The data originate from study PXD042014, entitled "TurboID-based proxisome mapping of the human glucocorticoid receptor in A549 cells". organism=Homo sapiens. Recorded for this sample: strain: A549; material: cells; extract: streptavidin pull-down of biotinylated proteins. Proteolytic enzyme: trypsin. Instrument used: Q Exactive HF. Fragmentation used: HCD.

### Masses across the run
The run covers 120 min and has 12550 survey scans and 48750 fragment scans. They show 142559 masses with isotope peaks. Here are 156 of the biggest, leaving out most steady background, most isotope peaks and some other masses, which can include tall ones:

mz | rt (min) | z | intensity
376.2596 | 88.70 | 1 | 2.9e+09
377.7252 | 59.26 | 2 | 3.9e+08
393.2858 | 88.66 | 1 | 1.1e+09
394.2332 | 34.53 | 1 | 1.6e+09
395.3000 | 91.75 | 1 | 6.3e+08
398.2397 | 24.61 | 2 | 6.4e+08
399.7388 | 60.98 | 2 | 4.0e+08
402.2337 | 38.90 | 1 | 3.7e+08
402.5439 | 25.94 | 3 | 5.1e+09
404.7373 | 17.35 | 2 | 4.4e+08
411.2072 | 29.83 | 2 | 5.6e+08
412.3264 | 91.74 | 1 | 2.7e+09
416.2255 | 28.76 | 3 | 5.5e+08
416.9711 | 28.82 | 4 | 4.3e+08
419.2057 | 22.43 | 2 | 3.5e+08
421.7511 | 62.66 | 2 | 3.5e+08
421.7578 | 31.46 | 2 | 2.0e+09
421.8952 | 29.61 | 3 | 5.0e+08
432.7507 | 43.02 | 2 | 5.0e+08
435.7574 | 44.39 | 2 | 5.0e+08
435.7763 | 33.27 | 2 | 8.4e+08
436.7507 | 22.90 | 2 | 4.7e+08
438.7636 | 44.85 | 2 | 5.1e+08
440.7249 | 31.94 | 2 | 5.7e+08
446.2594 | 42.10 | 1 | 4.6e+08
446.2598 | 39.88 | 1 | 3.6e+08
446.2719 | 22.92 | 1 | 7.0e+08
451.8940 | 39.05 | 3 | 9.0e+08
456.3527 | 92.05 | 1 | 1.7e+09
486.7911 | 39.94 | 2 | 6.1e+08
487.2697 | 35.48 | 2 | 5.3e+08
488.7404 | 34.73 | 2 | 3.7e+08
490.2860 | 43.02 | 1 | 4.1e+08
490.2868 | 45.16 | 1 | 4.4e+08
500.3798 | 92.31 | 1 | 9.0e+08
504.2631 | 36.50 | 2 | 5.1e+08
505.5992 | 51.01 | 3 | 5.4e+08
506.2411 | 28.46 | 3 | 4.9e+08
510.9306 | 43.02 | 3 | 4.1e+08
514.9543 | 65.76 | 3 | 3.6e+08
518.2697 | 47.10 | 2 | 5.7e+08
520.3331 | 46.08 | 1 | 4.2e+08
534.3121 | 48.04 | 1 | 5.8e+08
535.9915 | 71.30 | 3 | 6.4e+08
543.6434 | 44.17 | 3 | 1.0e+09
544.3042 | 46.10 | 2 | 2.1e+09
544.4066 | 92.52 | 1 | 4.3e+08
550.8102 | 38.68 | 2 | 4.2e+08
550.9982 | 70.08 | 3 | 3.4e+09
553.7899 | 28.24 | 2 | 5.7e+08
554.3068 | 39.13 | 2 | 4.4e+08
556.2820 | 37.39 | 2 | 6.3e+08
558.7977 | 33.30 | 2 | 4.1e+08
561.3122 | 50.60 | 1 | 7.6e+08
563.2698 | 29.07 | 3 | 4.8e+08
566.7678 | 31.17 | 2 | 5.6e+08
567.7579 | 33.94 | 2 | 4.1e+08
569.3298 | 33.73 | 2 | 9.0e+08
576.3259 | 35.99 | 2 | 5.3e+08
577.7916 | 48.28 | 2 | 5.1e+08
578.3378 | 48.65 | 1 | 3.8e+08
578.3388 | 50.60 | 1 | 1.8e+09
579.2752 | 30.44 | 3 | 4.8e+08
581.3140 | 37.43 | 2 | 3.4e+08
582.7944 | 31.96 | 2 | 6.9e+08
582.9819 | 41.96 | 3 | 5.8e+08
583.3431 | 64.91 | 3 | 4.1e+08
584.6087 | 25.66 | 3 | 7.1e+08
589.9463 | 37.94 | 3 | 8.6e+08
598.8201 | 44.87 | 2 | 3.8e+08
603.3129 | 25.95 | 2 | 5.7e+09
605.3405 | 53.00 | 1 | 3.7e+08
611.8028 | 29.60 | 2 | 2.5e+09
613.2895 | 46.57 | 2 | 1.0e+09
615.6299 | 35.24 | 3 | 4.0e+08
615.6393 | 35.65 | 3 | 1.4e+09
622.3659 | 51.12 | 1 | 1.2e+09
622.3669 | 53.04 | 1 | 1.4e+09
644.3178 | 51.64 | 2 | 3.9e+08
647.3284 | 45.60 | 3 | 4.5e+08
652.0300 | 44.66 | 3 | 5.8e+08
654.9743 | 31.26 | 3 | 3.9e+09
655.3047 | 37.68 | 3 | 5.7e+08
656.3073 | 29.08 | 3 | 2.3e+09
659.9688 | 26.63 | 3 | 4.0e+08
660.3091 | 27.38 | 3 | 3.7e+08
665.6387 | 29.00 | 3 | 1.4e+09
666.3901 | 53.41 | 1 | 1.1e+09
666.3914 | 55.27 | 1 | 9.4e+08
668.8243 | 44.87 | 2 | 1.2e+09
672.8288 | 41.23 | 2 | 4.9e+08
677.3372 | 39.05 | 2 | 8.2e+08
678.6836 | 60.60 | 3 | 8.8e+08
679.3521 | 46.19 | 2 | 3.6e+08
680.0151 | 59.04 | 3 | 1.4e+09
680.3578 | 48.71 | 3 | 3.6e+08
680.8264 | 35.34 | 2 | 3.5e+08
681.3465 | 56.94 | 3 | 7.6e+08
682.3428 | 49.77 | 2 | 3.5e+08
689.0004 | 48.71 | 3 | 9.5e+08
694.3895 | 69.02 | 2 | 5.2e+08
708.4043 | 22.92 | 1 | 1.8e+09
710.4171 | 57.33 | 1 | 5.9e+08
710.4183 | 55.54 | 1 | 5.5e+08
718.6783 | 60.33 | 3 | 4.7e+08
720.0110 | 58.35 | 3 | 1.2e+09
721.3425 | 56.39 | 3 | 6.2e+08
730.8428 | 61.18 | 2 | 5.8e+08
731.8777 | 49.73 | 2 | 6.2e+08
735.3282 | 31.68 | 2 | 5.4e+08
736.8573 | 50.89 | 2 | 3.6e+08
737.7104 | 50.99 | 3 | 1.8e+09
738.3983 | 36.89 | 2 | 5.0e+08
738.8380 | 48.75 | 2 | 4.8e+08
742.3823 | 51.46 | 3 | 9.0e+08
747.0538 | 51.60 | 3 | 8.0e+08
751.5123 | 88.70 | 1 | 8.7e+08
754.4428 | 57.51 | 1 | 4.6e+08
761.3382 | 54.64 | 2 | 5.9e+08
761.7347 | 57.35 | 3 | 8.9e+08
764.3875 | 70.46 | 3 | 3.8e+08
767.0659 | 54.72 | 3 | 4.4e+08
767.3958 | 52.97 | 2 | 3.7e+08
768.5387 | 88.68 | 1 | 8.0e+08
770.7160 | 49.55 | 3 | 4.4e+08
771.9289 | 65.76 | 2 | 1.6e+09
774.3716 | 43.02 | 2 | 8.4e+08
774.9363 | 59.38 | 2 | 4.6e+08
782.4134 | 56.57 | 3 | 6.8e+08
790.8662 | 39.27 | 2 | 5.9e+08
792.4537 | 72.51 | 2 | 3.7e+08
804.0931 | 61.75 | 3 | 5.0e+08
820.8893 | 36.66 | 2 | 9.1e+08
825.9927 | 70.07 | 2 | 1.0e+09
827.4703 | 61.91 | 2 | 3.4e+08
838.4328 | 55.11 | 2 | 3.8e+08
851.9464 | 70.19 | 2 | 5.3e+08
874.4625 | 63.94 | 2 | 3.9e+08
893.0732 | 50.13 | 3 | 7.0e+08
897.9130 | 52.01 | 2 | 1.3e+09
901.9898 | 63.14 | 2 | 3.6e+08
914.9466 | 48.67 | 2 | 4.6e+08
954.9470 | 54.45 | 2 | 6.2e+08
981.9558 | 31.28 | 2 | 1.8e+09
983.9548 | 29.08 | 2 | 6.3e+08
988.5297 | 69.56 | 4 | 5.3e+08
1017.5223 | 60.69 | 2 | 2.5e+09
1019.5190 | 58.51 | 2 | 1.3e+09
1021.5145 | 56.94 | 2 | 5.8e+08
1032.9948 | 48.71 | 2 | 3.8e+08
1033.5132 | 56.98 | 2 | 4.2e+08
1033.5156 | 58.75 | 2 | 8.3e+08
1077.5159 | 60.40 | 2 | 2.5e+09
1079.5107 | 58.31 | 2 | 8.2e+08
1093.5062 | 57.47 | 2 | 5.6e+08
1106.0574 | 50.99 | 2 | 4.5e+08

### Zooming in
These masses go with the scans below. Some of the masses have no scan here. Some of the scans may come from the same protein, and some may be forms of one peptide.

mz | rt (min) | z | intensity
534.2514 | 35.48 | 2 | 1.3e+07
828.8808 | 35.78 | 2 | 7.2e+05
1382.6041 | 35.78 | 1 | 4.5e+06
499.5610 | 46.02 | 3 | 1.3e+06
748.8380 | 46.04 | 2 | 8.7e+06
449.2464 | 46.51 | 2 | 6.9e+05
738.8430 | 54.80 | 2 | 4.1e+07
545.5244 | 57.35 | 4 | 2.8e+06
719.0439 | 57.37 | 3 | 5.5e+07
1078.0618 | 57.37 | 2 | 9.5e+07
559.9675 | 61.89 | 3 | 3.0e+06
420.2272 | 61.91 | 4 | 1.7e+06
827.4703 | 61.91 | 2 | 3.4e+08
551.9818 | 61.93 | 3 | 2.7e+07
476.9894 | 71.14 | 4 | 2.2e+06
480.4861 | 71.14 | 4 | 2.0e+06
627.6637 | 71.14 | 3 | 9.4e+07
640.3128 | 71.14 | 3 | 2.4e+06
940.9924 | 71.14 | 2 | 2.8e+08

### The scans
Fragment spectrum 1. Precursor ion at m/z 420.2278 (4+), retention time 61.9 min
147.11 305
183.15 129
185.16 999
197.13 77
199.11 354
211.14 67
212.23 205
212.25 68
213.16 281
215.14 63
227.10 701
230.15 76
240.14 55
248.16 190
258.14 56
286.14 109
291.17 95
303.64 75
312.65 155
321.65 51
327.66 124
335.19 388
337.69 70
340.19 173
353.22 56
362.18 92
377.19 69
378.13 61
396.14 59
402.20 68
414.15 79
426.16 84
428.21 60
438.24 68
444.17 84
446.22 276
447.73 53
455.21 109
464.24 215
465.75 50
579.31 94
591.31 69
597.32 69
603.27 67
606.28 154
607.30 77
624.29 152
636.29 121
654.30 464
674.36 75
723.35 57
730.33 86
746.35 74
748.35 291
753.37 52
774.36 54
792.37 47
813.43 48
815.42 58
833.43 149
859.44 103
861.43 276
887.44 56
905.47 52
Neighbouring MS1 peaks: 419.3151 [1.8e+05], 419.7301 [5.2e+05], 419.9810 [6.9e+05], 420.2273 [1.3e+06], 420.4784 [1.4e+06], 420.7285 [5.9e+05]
Fragment ions:
y(1): 147.11
y(2): 248.16
y(3): 335.19
y(4): 464.24
y(6)^2: 337.69
b(2): 213.16
b(7): 792.37
y(2)-H2O: 230.15
y(4)-H2O: 446.22
b(7)-H2O: 774.36
b(8)-H2O: 887.44
a(2): 185.16
PLE internal: 340.19
Peptide call: LVPELDTIVPLESTK plus an aluminium ion in place of three protons (+23.958 Da), site not determined, 90%

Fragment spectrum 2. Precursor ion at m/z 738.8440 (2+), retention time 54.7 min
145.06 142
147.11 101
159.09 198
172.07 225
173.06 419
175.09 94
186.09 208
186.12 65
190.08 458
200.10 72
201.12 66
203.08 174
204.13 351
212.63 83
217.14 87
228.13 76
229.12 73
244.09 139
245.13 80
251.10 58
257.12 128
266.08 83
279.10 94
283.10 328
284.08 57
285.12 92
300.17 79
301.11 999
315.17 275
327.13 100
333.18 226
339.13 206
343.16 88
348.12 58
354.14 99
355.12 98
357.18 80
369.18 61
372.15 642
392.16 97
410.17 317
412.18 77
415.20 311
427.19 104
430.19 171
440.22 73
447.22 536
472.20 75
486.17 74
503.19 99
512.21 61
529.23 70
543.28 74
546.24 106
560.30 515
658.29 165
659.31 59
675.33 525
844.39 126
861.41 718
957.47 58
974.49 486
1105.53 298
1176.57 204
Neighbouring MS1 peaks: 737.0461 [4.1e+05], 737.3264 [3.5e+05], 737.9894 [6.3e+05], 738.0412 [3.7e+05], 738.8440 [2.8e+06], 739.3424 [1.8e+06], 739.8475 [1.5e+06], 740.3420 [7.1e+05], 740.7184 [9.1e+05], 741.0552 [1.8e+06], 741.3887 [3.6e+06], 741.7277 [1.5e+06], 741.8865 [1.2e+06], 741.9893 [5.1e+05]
Fragment ions:
y(1): 147.11
y(2): 204.13
y(3): 333.18
y(4): 447.22
y(5): 560.30
y(6): 675.33
y(7): 861.41
y(8): 974.49
y(9): 1105.53
y(10): 1176.57
b(2): 173.06
b(3): 301.11
b(4): 372.15
b(5): 503.19
y(2)-H2O: 186.12
y(3)-H2O: 315.17
y(4)-NH3: 430.19
y(5)-NH3: 543.28
y(7)-NH3: 844.39
y(8)-NH3: 957.47
b(3)-H2O: 283.10
b(4)-H2O: 354.14
b(4)-NH3: 355.12
b(5)-NH3: 486.17
a(2): 145.06
AM-CO internal: 175.09
GQ internal: 186.09
QA internal: 200.10
DL-CO internal: 201.12
AM internal: 203.08
ML-CO internal: 217.14
LN internal: 228.13
DL internal: 229.12
NE internal: 244.09
ML internal: 245.13
GQA internal: 257.12
LW internal: 300.17
DLN internal: 343.16
LNE internal: 357.18
LWD internal: 415.20
DLNE internal: 472.20
MLWD internal: 546.24
Imm-W: 159.09
Peptide call: DGQAMLWDLNEGK, 99%

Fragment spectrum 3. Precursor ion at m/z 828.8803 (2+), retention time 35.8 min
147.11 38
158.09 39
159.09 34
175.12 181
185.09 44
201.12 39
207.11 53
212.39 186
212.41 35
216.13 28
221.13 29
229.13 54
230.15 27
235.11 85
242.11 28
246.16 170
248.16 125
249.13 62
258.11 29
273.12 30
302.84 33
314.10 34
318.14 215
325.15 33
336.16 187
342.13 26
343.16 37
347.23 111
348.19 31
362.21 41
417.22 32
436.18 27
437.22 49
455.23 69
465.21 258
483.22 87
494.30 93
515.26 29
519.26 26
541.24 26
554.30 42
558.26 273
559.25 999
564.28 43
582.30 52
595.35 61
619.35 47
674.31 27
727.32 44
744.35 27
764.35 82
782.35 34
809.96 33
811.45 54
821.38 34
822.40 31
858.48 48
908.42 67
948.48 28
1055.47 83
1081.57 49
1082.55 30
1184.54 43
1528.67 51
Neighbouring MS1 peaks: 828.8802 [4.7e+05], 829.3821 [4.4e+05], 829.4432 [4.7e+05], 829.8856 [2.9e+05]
Fragment ions:
y(1): 175.12
y(6): 674.31
y(7): 821.38
y(8): 908.42
y(9): 1055.47
y(10): 1184.54
y(13): 1528.67
b(2): 216.13
y(1)-NH3: 158.09
y(2)-NH3: 273.12
b(4)-H2O: 455.23
b(8)-H2O^2: 483.22
b(9)-NH3^2: 541.24
Peptide call: KSEQEFSFDTPADR, 99%

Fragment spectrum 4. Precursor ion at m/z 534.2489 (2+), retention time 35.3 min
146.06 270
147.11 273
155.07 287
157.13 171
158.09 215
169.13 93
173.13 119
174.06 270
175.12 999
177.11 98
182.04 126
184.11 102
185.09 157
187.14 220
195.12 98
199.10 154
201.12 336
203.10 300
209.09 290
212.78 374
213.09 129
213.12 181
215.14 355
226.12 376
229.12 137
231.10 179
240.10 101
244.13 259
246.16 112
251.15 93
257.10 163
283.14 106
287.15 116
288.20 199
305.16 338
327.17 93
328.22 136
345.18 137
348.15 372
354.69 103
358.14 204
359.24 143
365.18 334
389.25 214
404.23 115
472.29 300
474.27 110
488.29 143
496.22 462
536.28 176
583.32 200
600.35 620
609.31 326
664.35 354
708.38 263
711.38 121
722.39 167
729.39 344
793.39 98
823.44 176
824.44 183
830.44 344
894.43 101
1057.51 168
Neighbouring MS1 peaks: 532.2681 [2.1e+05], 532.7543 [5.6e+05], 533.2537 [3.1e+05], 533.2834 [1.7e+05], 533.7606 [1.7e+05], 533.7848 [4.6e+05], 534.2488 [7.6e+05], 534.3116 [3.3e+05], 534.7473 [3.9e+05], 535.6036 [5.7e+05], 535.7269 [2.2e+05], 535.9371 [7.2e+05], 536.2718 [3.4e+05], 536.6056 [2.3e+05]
Fragment ions:
y(1): 175.12
y(2): 288.20
y(3): 389.25
y(4): 536.28
y(5): 664.35
y(6): 793.39
y(7): 894.43
b(1): 174.06
y(1)-NH3: 158.09
y(4)-CH4SO: 472.29
y(5)-CH4SO: 600.35
y(6)-CH4SO: 729.39
b(2)-H2O: 257.10
a(1): 146.06
Peptide call: (+42.01)-MTEQM(+15.99)TLR, 99%

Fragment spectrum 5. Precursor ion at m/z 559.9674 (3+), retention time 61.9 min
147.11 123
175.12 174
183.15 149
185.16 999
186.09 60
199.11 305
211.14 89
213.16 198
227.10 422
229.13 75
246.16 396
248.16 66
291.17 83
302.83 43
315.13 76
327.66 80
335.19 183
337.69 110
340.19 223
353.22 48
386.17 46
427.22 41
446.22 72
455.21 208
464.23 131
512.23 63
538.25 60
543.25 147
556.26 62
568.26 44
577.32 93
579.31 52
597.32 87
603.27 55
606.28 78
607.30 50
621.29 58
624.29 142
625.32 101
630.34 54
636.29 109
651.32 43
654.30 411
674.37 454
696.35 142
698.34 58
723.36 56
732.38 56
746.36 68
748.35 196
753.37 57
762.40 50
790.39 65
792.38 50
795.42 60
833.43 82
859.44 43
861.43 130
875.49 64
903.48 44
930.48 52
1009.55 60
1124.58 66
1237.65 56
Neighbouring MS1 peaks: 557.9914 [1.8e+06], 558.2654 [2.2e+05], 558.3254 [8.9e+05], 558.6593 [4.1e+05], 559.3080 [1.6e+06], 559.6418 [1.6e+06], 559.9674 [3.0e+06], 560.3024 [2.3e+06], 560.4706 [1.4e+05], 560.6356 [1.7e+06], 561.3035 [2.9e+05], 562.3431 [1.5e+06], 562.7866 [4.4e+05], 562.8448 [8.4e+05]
The same neutral mass as scan 1, in a different charge state and at about the same time. A modification may sit on another residue here, which would move the fragments between the two sites. The peaks in common include scan 1's b(2), b(7), y(1), y(2), y(3), y(4) and y(6)^2.
Fragment ions:
y(1): 147.11
y(2): 248.16
y(3): 335.19
y(4): 464.23
y(5): 577.32
y(6): 674.37
y(6)^2: 337.69
b(2): 213.16
b(7): 792.38
y(4)-H2O: 446.22
a(2): 185.16
PEL internal: 340.19
PLES internal: 427.22
Peptide call: LVPELDTIVPLESTK, carrying an aluminium ion in place of three protons (+23.958 Da) at an undetermined site, 90%

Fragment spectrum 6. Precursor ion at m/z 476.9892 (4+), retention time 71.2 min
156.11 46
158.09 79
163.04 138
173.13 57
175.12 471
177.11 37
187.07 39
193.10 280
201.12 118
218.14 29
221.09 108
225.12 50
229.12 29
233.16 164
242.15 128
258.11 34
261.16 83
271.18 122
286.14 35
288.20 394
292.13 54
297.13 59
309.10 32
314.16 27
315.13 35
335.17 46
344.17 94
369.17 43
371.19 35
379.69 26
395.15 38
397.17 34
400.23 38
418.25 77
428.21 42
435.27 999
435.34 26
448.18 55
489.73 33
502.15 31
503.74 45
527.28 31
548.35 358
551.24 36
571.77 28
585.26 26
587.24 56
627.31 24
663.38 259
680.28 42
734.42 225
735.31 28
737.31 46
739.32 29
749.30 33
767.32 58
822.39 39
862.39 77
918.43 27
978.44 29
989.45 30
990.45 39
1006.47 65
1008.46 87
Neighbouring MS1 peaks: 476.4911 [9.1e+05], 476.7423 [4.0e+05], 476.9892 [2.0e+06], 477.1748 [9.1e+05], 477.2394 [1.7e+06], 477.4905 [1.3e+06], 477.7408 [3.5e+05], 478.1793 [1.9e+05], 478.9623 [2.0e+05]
Fragment ions:
y(1): 175.12
y(2): 288.20
y(3): 435.27
y(3)^2: 218.14
y(4): 548.35
y(5): 663.38
y(6): 734.42
b(2): 242.15
b(3): 371.19
b(4): 428.21
b(5): 527.28
b(6): 680.28
b(7): 767.32
b(10): 1008.46
y(1)-NH3: 158.09
y(2)-NH3: 271.18
y(3)-NH3: 418.25
b(2)-NH3: 225.12
b(7)-H2O: 749.30
b(8)-H2O: 862.39
b(10)-H2O: 990.45
a(7): 739.32
SL-CO internal: 173.13
EG internal: 187.07
GY-CO internal: 193.10
SL internal: 201.12
GY internal: 221.09
DI internal: 229.12
IF-CO internal: 233.16
QE internal: 258.11
IF internal: 261.16
EGV internal: 286.14
AGY internal: 292.13
QEG internal: 315.13
Peptide call: IQEGVESLAGYADIFLR with an aluminium ion in place of three protons (+23.958 Da); the site is not settled, 90%

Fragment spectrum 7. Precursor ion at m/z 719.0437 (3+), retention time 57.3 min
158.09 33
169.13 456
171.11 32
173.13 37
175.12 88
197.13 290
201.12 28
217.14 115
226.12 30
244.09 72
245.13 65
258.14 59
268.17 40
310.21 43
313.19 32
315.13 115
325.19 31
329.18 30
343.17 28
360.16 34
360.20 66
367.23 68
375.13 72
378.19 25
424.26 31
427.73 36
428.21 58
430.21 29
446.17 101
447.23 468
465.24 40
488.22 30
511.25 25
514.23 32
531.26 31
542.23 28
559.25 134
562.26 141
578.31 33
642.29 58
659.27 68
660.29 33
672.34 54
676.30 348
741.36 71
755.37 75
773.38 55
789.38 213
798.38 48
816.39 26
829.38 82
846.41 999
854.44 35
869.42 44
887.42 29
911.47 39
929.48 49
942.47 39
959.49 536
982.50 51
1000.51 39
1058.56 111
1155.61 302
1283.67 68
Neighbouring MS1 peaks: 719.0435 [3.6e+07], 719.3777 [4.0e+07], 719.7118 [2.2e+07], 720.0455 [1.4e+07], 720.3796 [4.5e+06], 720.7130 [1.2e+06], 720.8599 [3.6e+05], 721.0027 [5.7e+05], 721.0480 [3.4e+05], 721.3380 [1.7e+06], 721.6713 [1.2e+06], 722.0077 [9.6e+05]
Fragment ions:
y(1): 175.12
y(4): 360.20
y(5): 447.23
y(6): 562.26
y(7): 676.30
y(8): 789.38
y(9): 846.41
y(10): 959.49
y(11): 1058.56
y(12): 1155.61
y(12)^2: 578.31
y(14): 1283.67
b(2): 245.13
b(3): 360.16
b(4): 488.22
b(5): 559.25
b(6): 672.34
b(7): 773.38
b(9): 929.48
b(10): 1000.51
y(1)-NH3: 158.09
y(4)-NH3: 343.17
y(5)-NH3: 430.21
y(7)-NH3: 659.27
y(9)-NH3: 829.38
y(10)-NH3: 942.47
b(5)-NH3: 542.23
b(7)-H2O: 755.37
b(8)-H2O: 854.44
b(9)-H2O: 911.47
b(10)-H2O: 982.50
a(2): 217.14
a(5): 531.26
PV-CO internal: 169.13
IG internal: 171.11
TV-CO internal: 173.13
PV internal: 197.13
TV internal: 201.12
GAP internal: 226.12
DQ internal: 244.09
TVG internal: 258.14
APV internal: 268.17
PVI internal: 310.21
QAI internal: 313.19
DQA internal: 315.13
VGAP internal: 325.19
TVGA internal: 329.18
PVIG internal: 367.23
MDQ internal: 375.13
DQAI internal: 428.21
MDQA internal: 446.17
Peptide call: IMDQAITVGAPVIGLNDSGGAR, 99%

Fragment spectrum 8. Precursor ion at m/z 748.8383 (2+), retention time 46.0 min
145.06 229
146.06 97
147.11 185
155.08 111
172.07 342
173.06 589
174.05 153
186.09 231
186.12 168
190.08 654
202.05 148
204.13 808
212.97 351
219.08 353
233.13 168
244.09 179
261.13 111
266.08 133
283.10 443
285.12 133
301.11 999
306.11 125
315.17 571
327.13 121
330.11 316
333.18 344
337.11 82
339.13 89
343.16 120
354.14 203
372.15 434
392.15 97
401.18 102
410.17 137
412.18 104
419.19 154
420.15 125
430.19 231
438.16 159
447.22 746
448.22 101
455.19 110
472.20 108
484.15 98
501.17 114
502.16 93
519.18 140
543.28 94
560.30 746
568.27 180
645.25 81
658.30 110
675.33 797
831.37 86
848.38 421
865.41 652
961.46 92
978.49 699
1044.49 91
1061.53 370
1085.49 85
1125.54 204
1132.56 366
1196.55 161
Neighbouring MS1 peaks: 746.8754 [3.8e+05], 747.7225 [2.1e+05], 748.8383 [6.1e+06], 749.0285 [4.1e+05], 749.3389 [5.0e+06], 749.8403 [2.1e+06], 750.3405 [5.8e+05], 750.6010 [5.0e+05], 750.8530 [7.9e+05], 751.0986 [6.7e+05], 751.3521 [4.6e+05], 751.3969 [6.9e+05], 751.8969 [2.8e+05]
Relative to scan 2, the neutral mass is about 19.99 Da heavier. Shared peaks include that scan's b(3), b(4), y(1), y(2), y(3), y(4), y(5) and y(6). Moved by the same mass: that scan's y(10) to 1196.55.
Fragment ions:
y(1): 147.11
y(2): 204.13
y(3): 333.18
y(4): 447.22
y(5): 560.30
y(6): 675.33
y(7): 865.41
y(8): 978.49
y(10): 1196.55
b(2): 173.06
b(3): 301.11
b(4): 372.15
b(5): 519.18
y(2)-H2O: 186.12
y(3)-H2O: 315.17
y(4)-NH3: 430.19
y(5)-NH3: 543.28
y(6)-NH3: 658.30
y(7)-NH3: 848.38
y(8)-NH3: 961.46
y(9)-CH4SO: 1061.53
y(10)-CH4SO: 1132.56
b(3)-H2O: 283.10
b(4)-H2O: 354.14
b(5)-CH4SO: 455.19
b(5)-H2O: 501.17
b(5)-NH3: 502.16
b(6)-CH4SO: 568.27
a(2): 145.06
GQ internal: 186.09
AM(+15.99) internal: 219.08
M(+15.99)L-CO internal: 233.13
NE internal: 244.09
M(+15.99)L internal: 261.13
W(+3.99)D internal: 306.11
DLN internal: 343.16
LW(+3.99)D internal: 419.19
DLNE internal: 472.20
Peptide call: DGQAM(+15.99)LW(+3.99)DLNEGK, 90%

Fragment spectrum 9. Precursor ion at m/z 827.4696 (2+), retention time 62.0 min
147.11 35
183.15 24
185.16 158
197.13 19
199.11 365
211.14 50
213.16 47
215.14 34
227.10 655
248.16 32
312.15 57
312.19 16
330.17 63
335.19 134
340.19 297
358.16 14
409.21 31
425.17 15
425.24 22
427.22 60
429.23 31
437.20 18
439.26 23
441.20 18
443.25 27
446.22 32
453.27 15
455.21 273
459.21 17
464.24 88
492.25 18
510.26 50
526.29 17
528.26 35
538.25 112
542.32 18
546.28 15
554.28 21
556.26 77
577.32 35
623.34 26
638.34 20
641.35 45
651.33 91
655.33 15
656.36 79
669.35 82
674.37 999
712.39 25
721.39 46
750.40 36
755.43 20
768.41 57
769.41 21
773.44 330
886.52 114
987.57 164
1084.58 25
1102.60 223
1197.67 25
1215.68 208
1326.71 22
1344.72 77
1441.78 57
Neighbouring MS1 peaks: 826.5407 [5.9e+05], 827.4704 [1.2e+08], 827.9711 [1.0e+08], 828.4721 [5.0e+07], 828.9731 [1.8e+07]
Relative to scan 5, this peptide measures about 23.96 Da lighter. Shared peaks include scan 5's b(2), y(1), y(2), y(3), y(4), y(5) and y(6). Shifted by that mass: scan 5's b(7) to 768.41.
Fragment ions:
y(1): 147.11
y(2): 248.16
y(3): 335.19
y(4): 464.24
y(5): 577.32
y(6): 674.37
y(7): 773.44
y(8): 886.52
y(9): 987.57
y(10): 1102.60
y(11): 1215.68
y(12): 1344.72
y(13): 1441.78
y(13)^2: 721.39
b(2): 213.16
b(4): 439.26
b(7): 768.41
y(4)-H2O: 446.22
y(6)-H2O: 656.36
y(7)-H2O: 755.43
y(10)-H2O: 1084.58
y(11)-H2O: 1197.67
y(12)-H2O: 1326.71
y(13)-H2O^2: 712.39
b(7)-H2O: 750.40
a(2): 185.16
PL-CO internal: 183.15
VP internal: 197.13
PE-CO internal: 199.11
PL internal: 211.14
TI internal: 215.14
PE internal: 227.10
LDT-H2O internal: 312.15
LDT internal: 330.17
PEL internal: 340.19
ELD internal: 358.16
PLES internal: 427.22
DTIV internal: 429.23
LDTI internal: 443.25
PELD internal: 455.21
ELDT internal: 459.21
PLEST internal: 528.26
PELDT internal: 556.26
PELDTI internal: 669.35
Peptide call: LVPELDTIVPLESTK, 99%

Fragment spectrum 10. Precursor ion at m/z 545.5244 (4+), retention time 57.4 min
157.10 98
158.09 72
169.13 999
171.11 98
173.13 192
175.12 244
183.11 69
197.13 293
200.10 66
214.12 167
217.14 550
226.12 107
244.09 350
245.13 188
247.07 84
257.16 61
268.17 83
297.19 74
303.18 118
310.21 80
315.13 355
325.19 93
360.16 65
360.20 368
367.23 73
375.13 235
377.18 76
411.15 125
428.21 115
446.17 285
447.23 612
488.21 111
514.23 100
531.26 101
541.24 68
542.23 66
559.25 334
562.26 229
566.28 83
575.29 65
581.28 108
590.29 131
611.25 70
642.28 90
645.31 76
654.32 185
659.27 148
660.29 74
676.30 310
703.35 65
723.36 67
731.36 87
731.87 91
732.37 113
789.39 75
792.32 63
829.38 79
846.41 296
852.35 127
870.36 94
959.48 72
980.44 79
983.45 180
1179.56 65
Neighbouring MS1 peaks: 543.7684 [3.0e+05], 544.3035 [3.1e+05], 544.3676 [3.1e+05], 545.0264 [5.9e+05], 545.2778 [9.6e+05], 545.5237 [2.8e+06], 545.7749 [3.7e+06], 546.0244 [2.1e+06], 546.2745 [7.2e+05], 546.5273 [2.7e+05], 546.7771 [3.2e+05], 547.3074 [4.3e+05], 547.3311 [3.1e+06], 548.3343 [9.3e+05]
Fragment ions: nothing assigned
Peptide call: unidentified

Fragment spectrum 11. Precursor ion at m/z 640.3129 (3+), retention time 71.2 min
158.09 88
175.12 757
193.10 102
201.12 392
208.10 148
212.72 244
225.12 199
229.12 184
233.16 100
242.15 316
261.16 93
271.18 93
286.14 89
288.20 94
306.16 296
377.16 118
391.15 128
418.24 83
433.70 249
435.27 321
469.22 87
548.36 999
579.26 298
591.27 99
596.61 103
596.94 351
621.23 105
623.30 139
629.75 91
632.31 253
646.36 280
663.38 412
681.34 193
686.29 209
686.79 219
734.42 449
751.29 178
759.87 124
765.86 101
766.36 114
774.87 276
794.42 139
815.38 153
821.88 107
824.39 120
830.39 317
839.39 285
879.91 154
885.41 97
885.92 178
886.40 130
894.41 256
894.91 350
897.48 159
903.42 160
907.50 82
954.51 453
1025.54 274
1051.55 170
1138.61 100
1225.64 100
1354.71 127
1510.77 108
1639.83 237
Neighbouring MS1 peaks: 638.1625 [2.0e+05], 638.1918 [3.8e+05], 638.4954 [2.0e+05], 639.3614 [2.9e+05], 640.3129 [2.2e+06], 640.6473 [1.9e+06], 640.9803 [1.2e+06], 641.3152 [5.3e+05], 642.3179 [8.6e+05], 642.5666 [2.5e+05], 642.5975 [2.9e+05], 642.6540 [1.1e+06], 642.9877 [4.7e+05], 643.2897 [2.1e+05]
Against scan 6, the neutral mass is about 13.99 Da heavier. Shared peaks include scan 6's b(2), y(1), y(2), y(3), y(4), y(5) and y(6).
Fragment ions:
y(1): 175.12
y(2): 288.20
y(3): 435.27
y(4): 548.36
y(5): 663.38
y(6): 734.42
y(7): 897.48
y(8): 954.51
y(9): 1025.54
y(10): 1138.61
y(12): 1354.71
y(14): 1510.77
y(15)^2: 839.39
y(16)^2: 903.42
b(2): 242.15
y(1)-NH3: 158.09
y(2)-NH3: 271.18
y(3)-NH3: 418.24
y(5)-NH3: 646.36
y(15)-H2O^2: 830.39
y(16)-H2O^2: 894.41
y(16)-NH3^2: 894.91
b(2)-NH3: 225.12
SL internal: 201.12
VE internal: 229.12
IF-CO internal: 233.16
IF internal: 261.16
GVE internal: 286.14
Peptide call: IQEGVESLAGYADIFLR with a calcium ion in place of two protons (+37.947 Da); the site is not settled, 90%

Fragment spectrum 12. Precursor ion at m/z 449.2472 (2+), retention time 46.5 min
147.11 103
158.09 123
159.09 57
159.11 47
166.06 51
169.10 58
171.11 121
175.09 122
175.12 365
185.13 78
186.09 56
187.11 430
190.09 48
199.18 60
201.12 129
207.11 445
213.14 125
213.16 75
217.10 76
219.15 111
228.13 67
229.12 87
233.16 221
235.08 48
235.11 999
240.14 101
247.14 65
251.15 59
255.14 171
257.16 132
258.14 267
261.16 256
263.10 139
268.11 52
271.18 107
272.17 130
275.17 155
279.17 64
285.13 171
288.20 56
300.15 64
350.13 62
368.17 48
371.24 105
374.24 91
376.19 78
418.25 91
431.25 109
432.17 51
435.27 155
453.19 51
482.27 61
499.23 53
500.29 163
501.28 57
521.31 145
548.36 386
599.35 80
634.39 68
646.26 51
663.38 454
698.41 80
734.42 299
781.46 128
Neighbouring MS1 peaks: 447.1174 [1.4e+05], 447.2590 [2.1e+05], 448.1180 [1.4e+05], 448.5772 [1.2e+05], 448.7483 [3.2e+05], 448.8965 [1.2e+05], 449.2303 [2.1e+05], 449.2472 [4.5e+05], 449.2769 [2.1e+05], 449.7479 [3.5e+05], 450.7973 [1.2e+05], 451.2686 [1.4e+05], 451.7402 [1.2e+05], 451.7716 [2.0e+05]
Against scan 6, this peptide measures about 1007.45 Da lighter. Shared peaks include scan 6's y(1), y(2), y(3), y(4), y(5) and y(6).
Fragment ions:
y(1): 175.12
y(2): 288.20
y(3): 435.27
y(4): 548.36
y(5): 663.38
y(6): 734.42
b(2): 235.11
b(3): 350.13
y(1)-NH3: 158.09
y(2)-NH3: 271.18
y(3)-NH3: 418.25
b(2)-H2O: 217.10
a(2): 207.11
DI-CO internal: 201.12
DI internal: 229.12
IF-CO internal: 233.16
IF internal: 261.16
ADI internal: 300.15
IFL internal: 374.24
DIF internal: 376.19
Peptide call: YADIFLR, 99%

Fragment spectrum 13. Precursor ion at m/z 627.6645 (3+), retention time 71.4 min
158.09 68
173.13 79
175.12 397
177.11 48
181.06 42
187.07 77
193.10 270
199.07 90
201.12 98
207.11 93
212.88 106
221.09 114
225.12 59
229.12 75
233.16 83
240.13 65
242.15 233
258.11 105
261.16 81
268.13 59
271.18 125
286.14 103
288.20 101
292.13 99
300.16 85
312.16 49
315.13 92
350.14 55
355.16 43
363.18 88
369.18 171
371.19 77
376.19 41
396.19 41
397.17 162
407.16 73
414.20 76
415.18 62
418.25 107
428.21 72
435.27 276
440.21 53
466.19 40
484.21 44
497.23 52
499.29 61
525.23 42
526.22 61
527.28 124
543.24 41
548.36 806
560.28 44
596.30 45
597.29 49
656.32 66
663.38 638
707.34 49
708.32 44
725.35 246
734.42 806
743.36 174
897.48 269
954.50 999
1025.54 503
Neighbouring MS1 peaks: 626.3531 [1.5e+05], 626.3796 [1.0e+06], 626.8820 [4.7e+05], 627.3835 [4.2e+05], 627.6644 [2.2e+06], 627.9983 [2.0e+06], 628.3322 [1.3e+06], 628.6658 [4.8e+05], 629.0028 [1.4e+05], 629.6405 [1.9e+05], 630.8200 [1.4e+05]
Against scan 6, the neutral mass is about 23.96 Da lighter. Shared peaks include that scan's b(4), b(5), y(1), y(2), y(3), y(4), y(5) and y(6). Moved by the same mass: that scan's b(6) to 656.32, b(7) to 743.36.
Fragment ions:
y(1): 175.12
y(2): 288.20
y(3): 435.27
y(4): 548.36
y(5): 663.38
y(6): 734.42
y(7): 897.48
y(8): 954.50
y(9): 1025.54
b(2): 242.15
b(3): 371.19
b(4): 428.21
b(5): 527.28
b(6): 656.32
b(7): 743.36
y(1)-NH3: 158.09
y(2)-NH3: 271.18
y(3)-NH3: 418.25
b(2)-NH3: 225.12
b(7)-H2O: 725.35
a(5): 499.29
SL-CO internal: 173.13
EG internal: 187.07
GY-CO internal: 193.10
SL internal: 201.12
GY internal: 221.09
VE internal: 229.12
IF-CO internal: 233.16
QE internal: 258.11
IF internal: 261.16
EGV-H2O internal: 268.13
EGV internal: 286.14
AGY internal: 292.13
ADI internal: 300.16
QEG internal: 315.13
YAD internal: 350.14
DIF internal: 376.19
GYAD internal: 407.16
QEGV internal: 414.20
EGVE internal: 415.18
Peptide call: IQEGVESLAGYADIFLR, 99%

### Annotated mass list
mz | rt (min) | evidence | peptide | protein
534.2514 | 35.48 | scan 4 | (+42.01)-MTEQM(+15.99)TLR | RACK1
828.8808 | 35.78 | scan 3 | KSEQEFSFDTPADR | SCAF11
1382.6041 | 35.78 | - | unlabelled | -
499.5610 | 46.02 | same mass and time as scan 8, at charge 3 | DGQAM(+15.99)LW(+3.99)DLNEGK | RACK1
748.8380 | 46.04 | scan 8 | DGQAM(+15.99)LW(+3.99)DLNEGK | RACK1
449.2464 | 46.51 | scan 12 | YADIFLR | PCCB
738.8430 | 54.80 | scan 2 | DGQAMLWDLNEGK | RACK1
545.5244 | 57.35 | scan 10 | unlabelled | -
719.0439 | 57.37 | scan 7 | IMDQAITVGAPVIGLNDSGGAR | PCCB
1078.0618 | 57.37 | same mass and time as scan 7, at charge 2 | IMDQAITVGAPVIGLNDSGGAR | PCCB
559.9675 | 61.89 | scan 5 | LVPELDTIVPLESTK, carrying an aluminium ion in place of three protons (+23.958 Da) at an undetermined site | PCCB
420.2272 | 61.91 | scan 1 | LVPELDTIVPLESTK and an aluminium ion in place of three protons (+23.958 Da), position not fixed by the fragments | PCCB
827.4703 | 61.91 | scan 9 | LVPELDTIVPLESTK | PCCB
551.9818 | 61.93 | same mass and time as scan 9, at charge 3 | LVPELDTIVPLESTK | PCCB
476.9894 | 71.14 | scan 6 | IQEGVESLAGYADIFLR + an aluminium ion in place of three protons (+23.958 Da) (site open) | PCCB
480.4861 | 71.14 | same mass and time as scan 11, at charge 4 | IQEGVESLAGYADIFLR with a calcium ion in place of two protons (+37.947 Da) (unlocalised) | PCCB
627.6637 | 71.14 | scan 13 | IQEGVESLAGYADIFLR | PCCB
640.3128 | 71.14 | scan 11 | IQEGVESLAGYADIFLR with a calcium ion in place of two protons (+37.947 Da) (unlocalised) | PCCB
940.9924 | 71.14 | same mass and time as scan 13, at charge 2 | IQEGVESLAGYADIFLR | PCCB

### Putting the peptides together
- Scans 1, 5, 6, 7, 9, 11, 12 and 13: 4 peptides of Propionyl-CoA carboxylase beta chain, mitochondrial (PCCB, P05166). These scans cover residues 144-182 and 298-312 of its 539 residues.
- Scans 2, 4 and 8: 2 peptides of Small ribosomal subunit protein RACK1 (RACK1, P63244). These scans cover residues 1-8 and 213-225 of its 317 residues.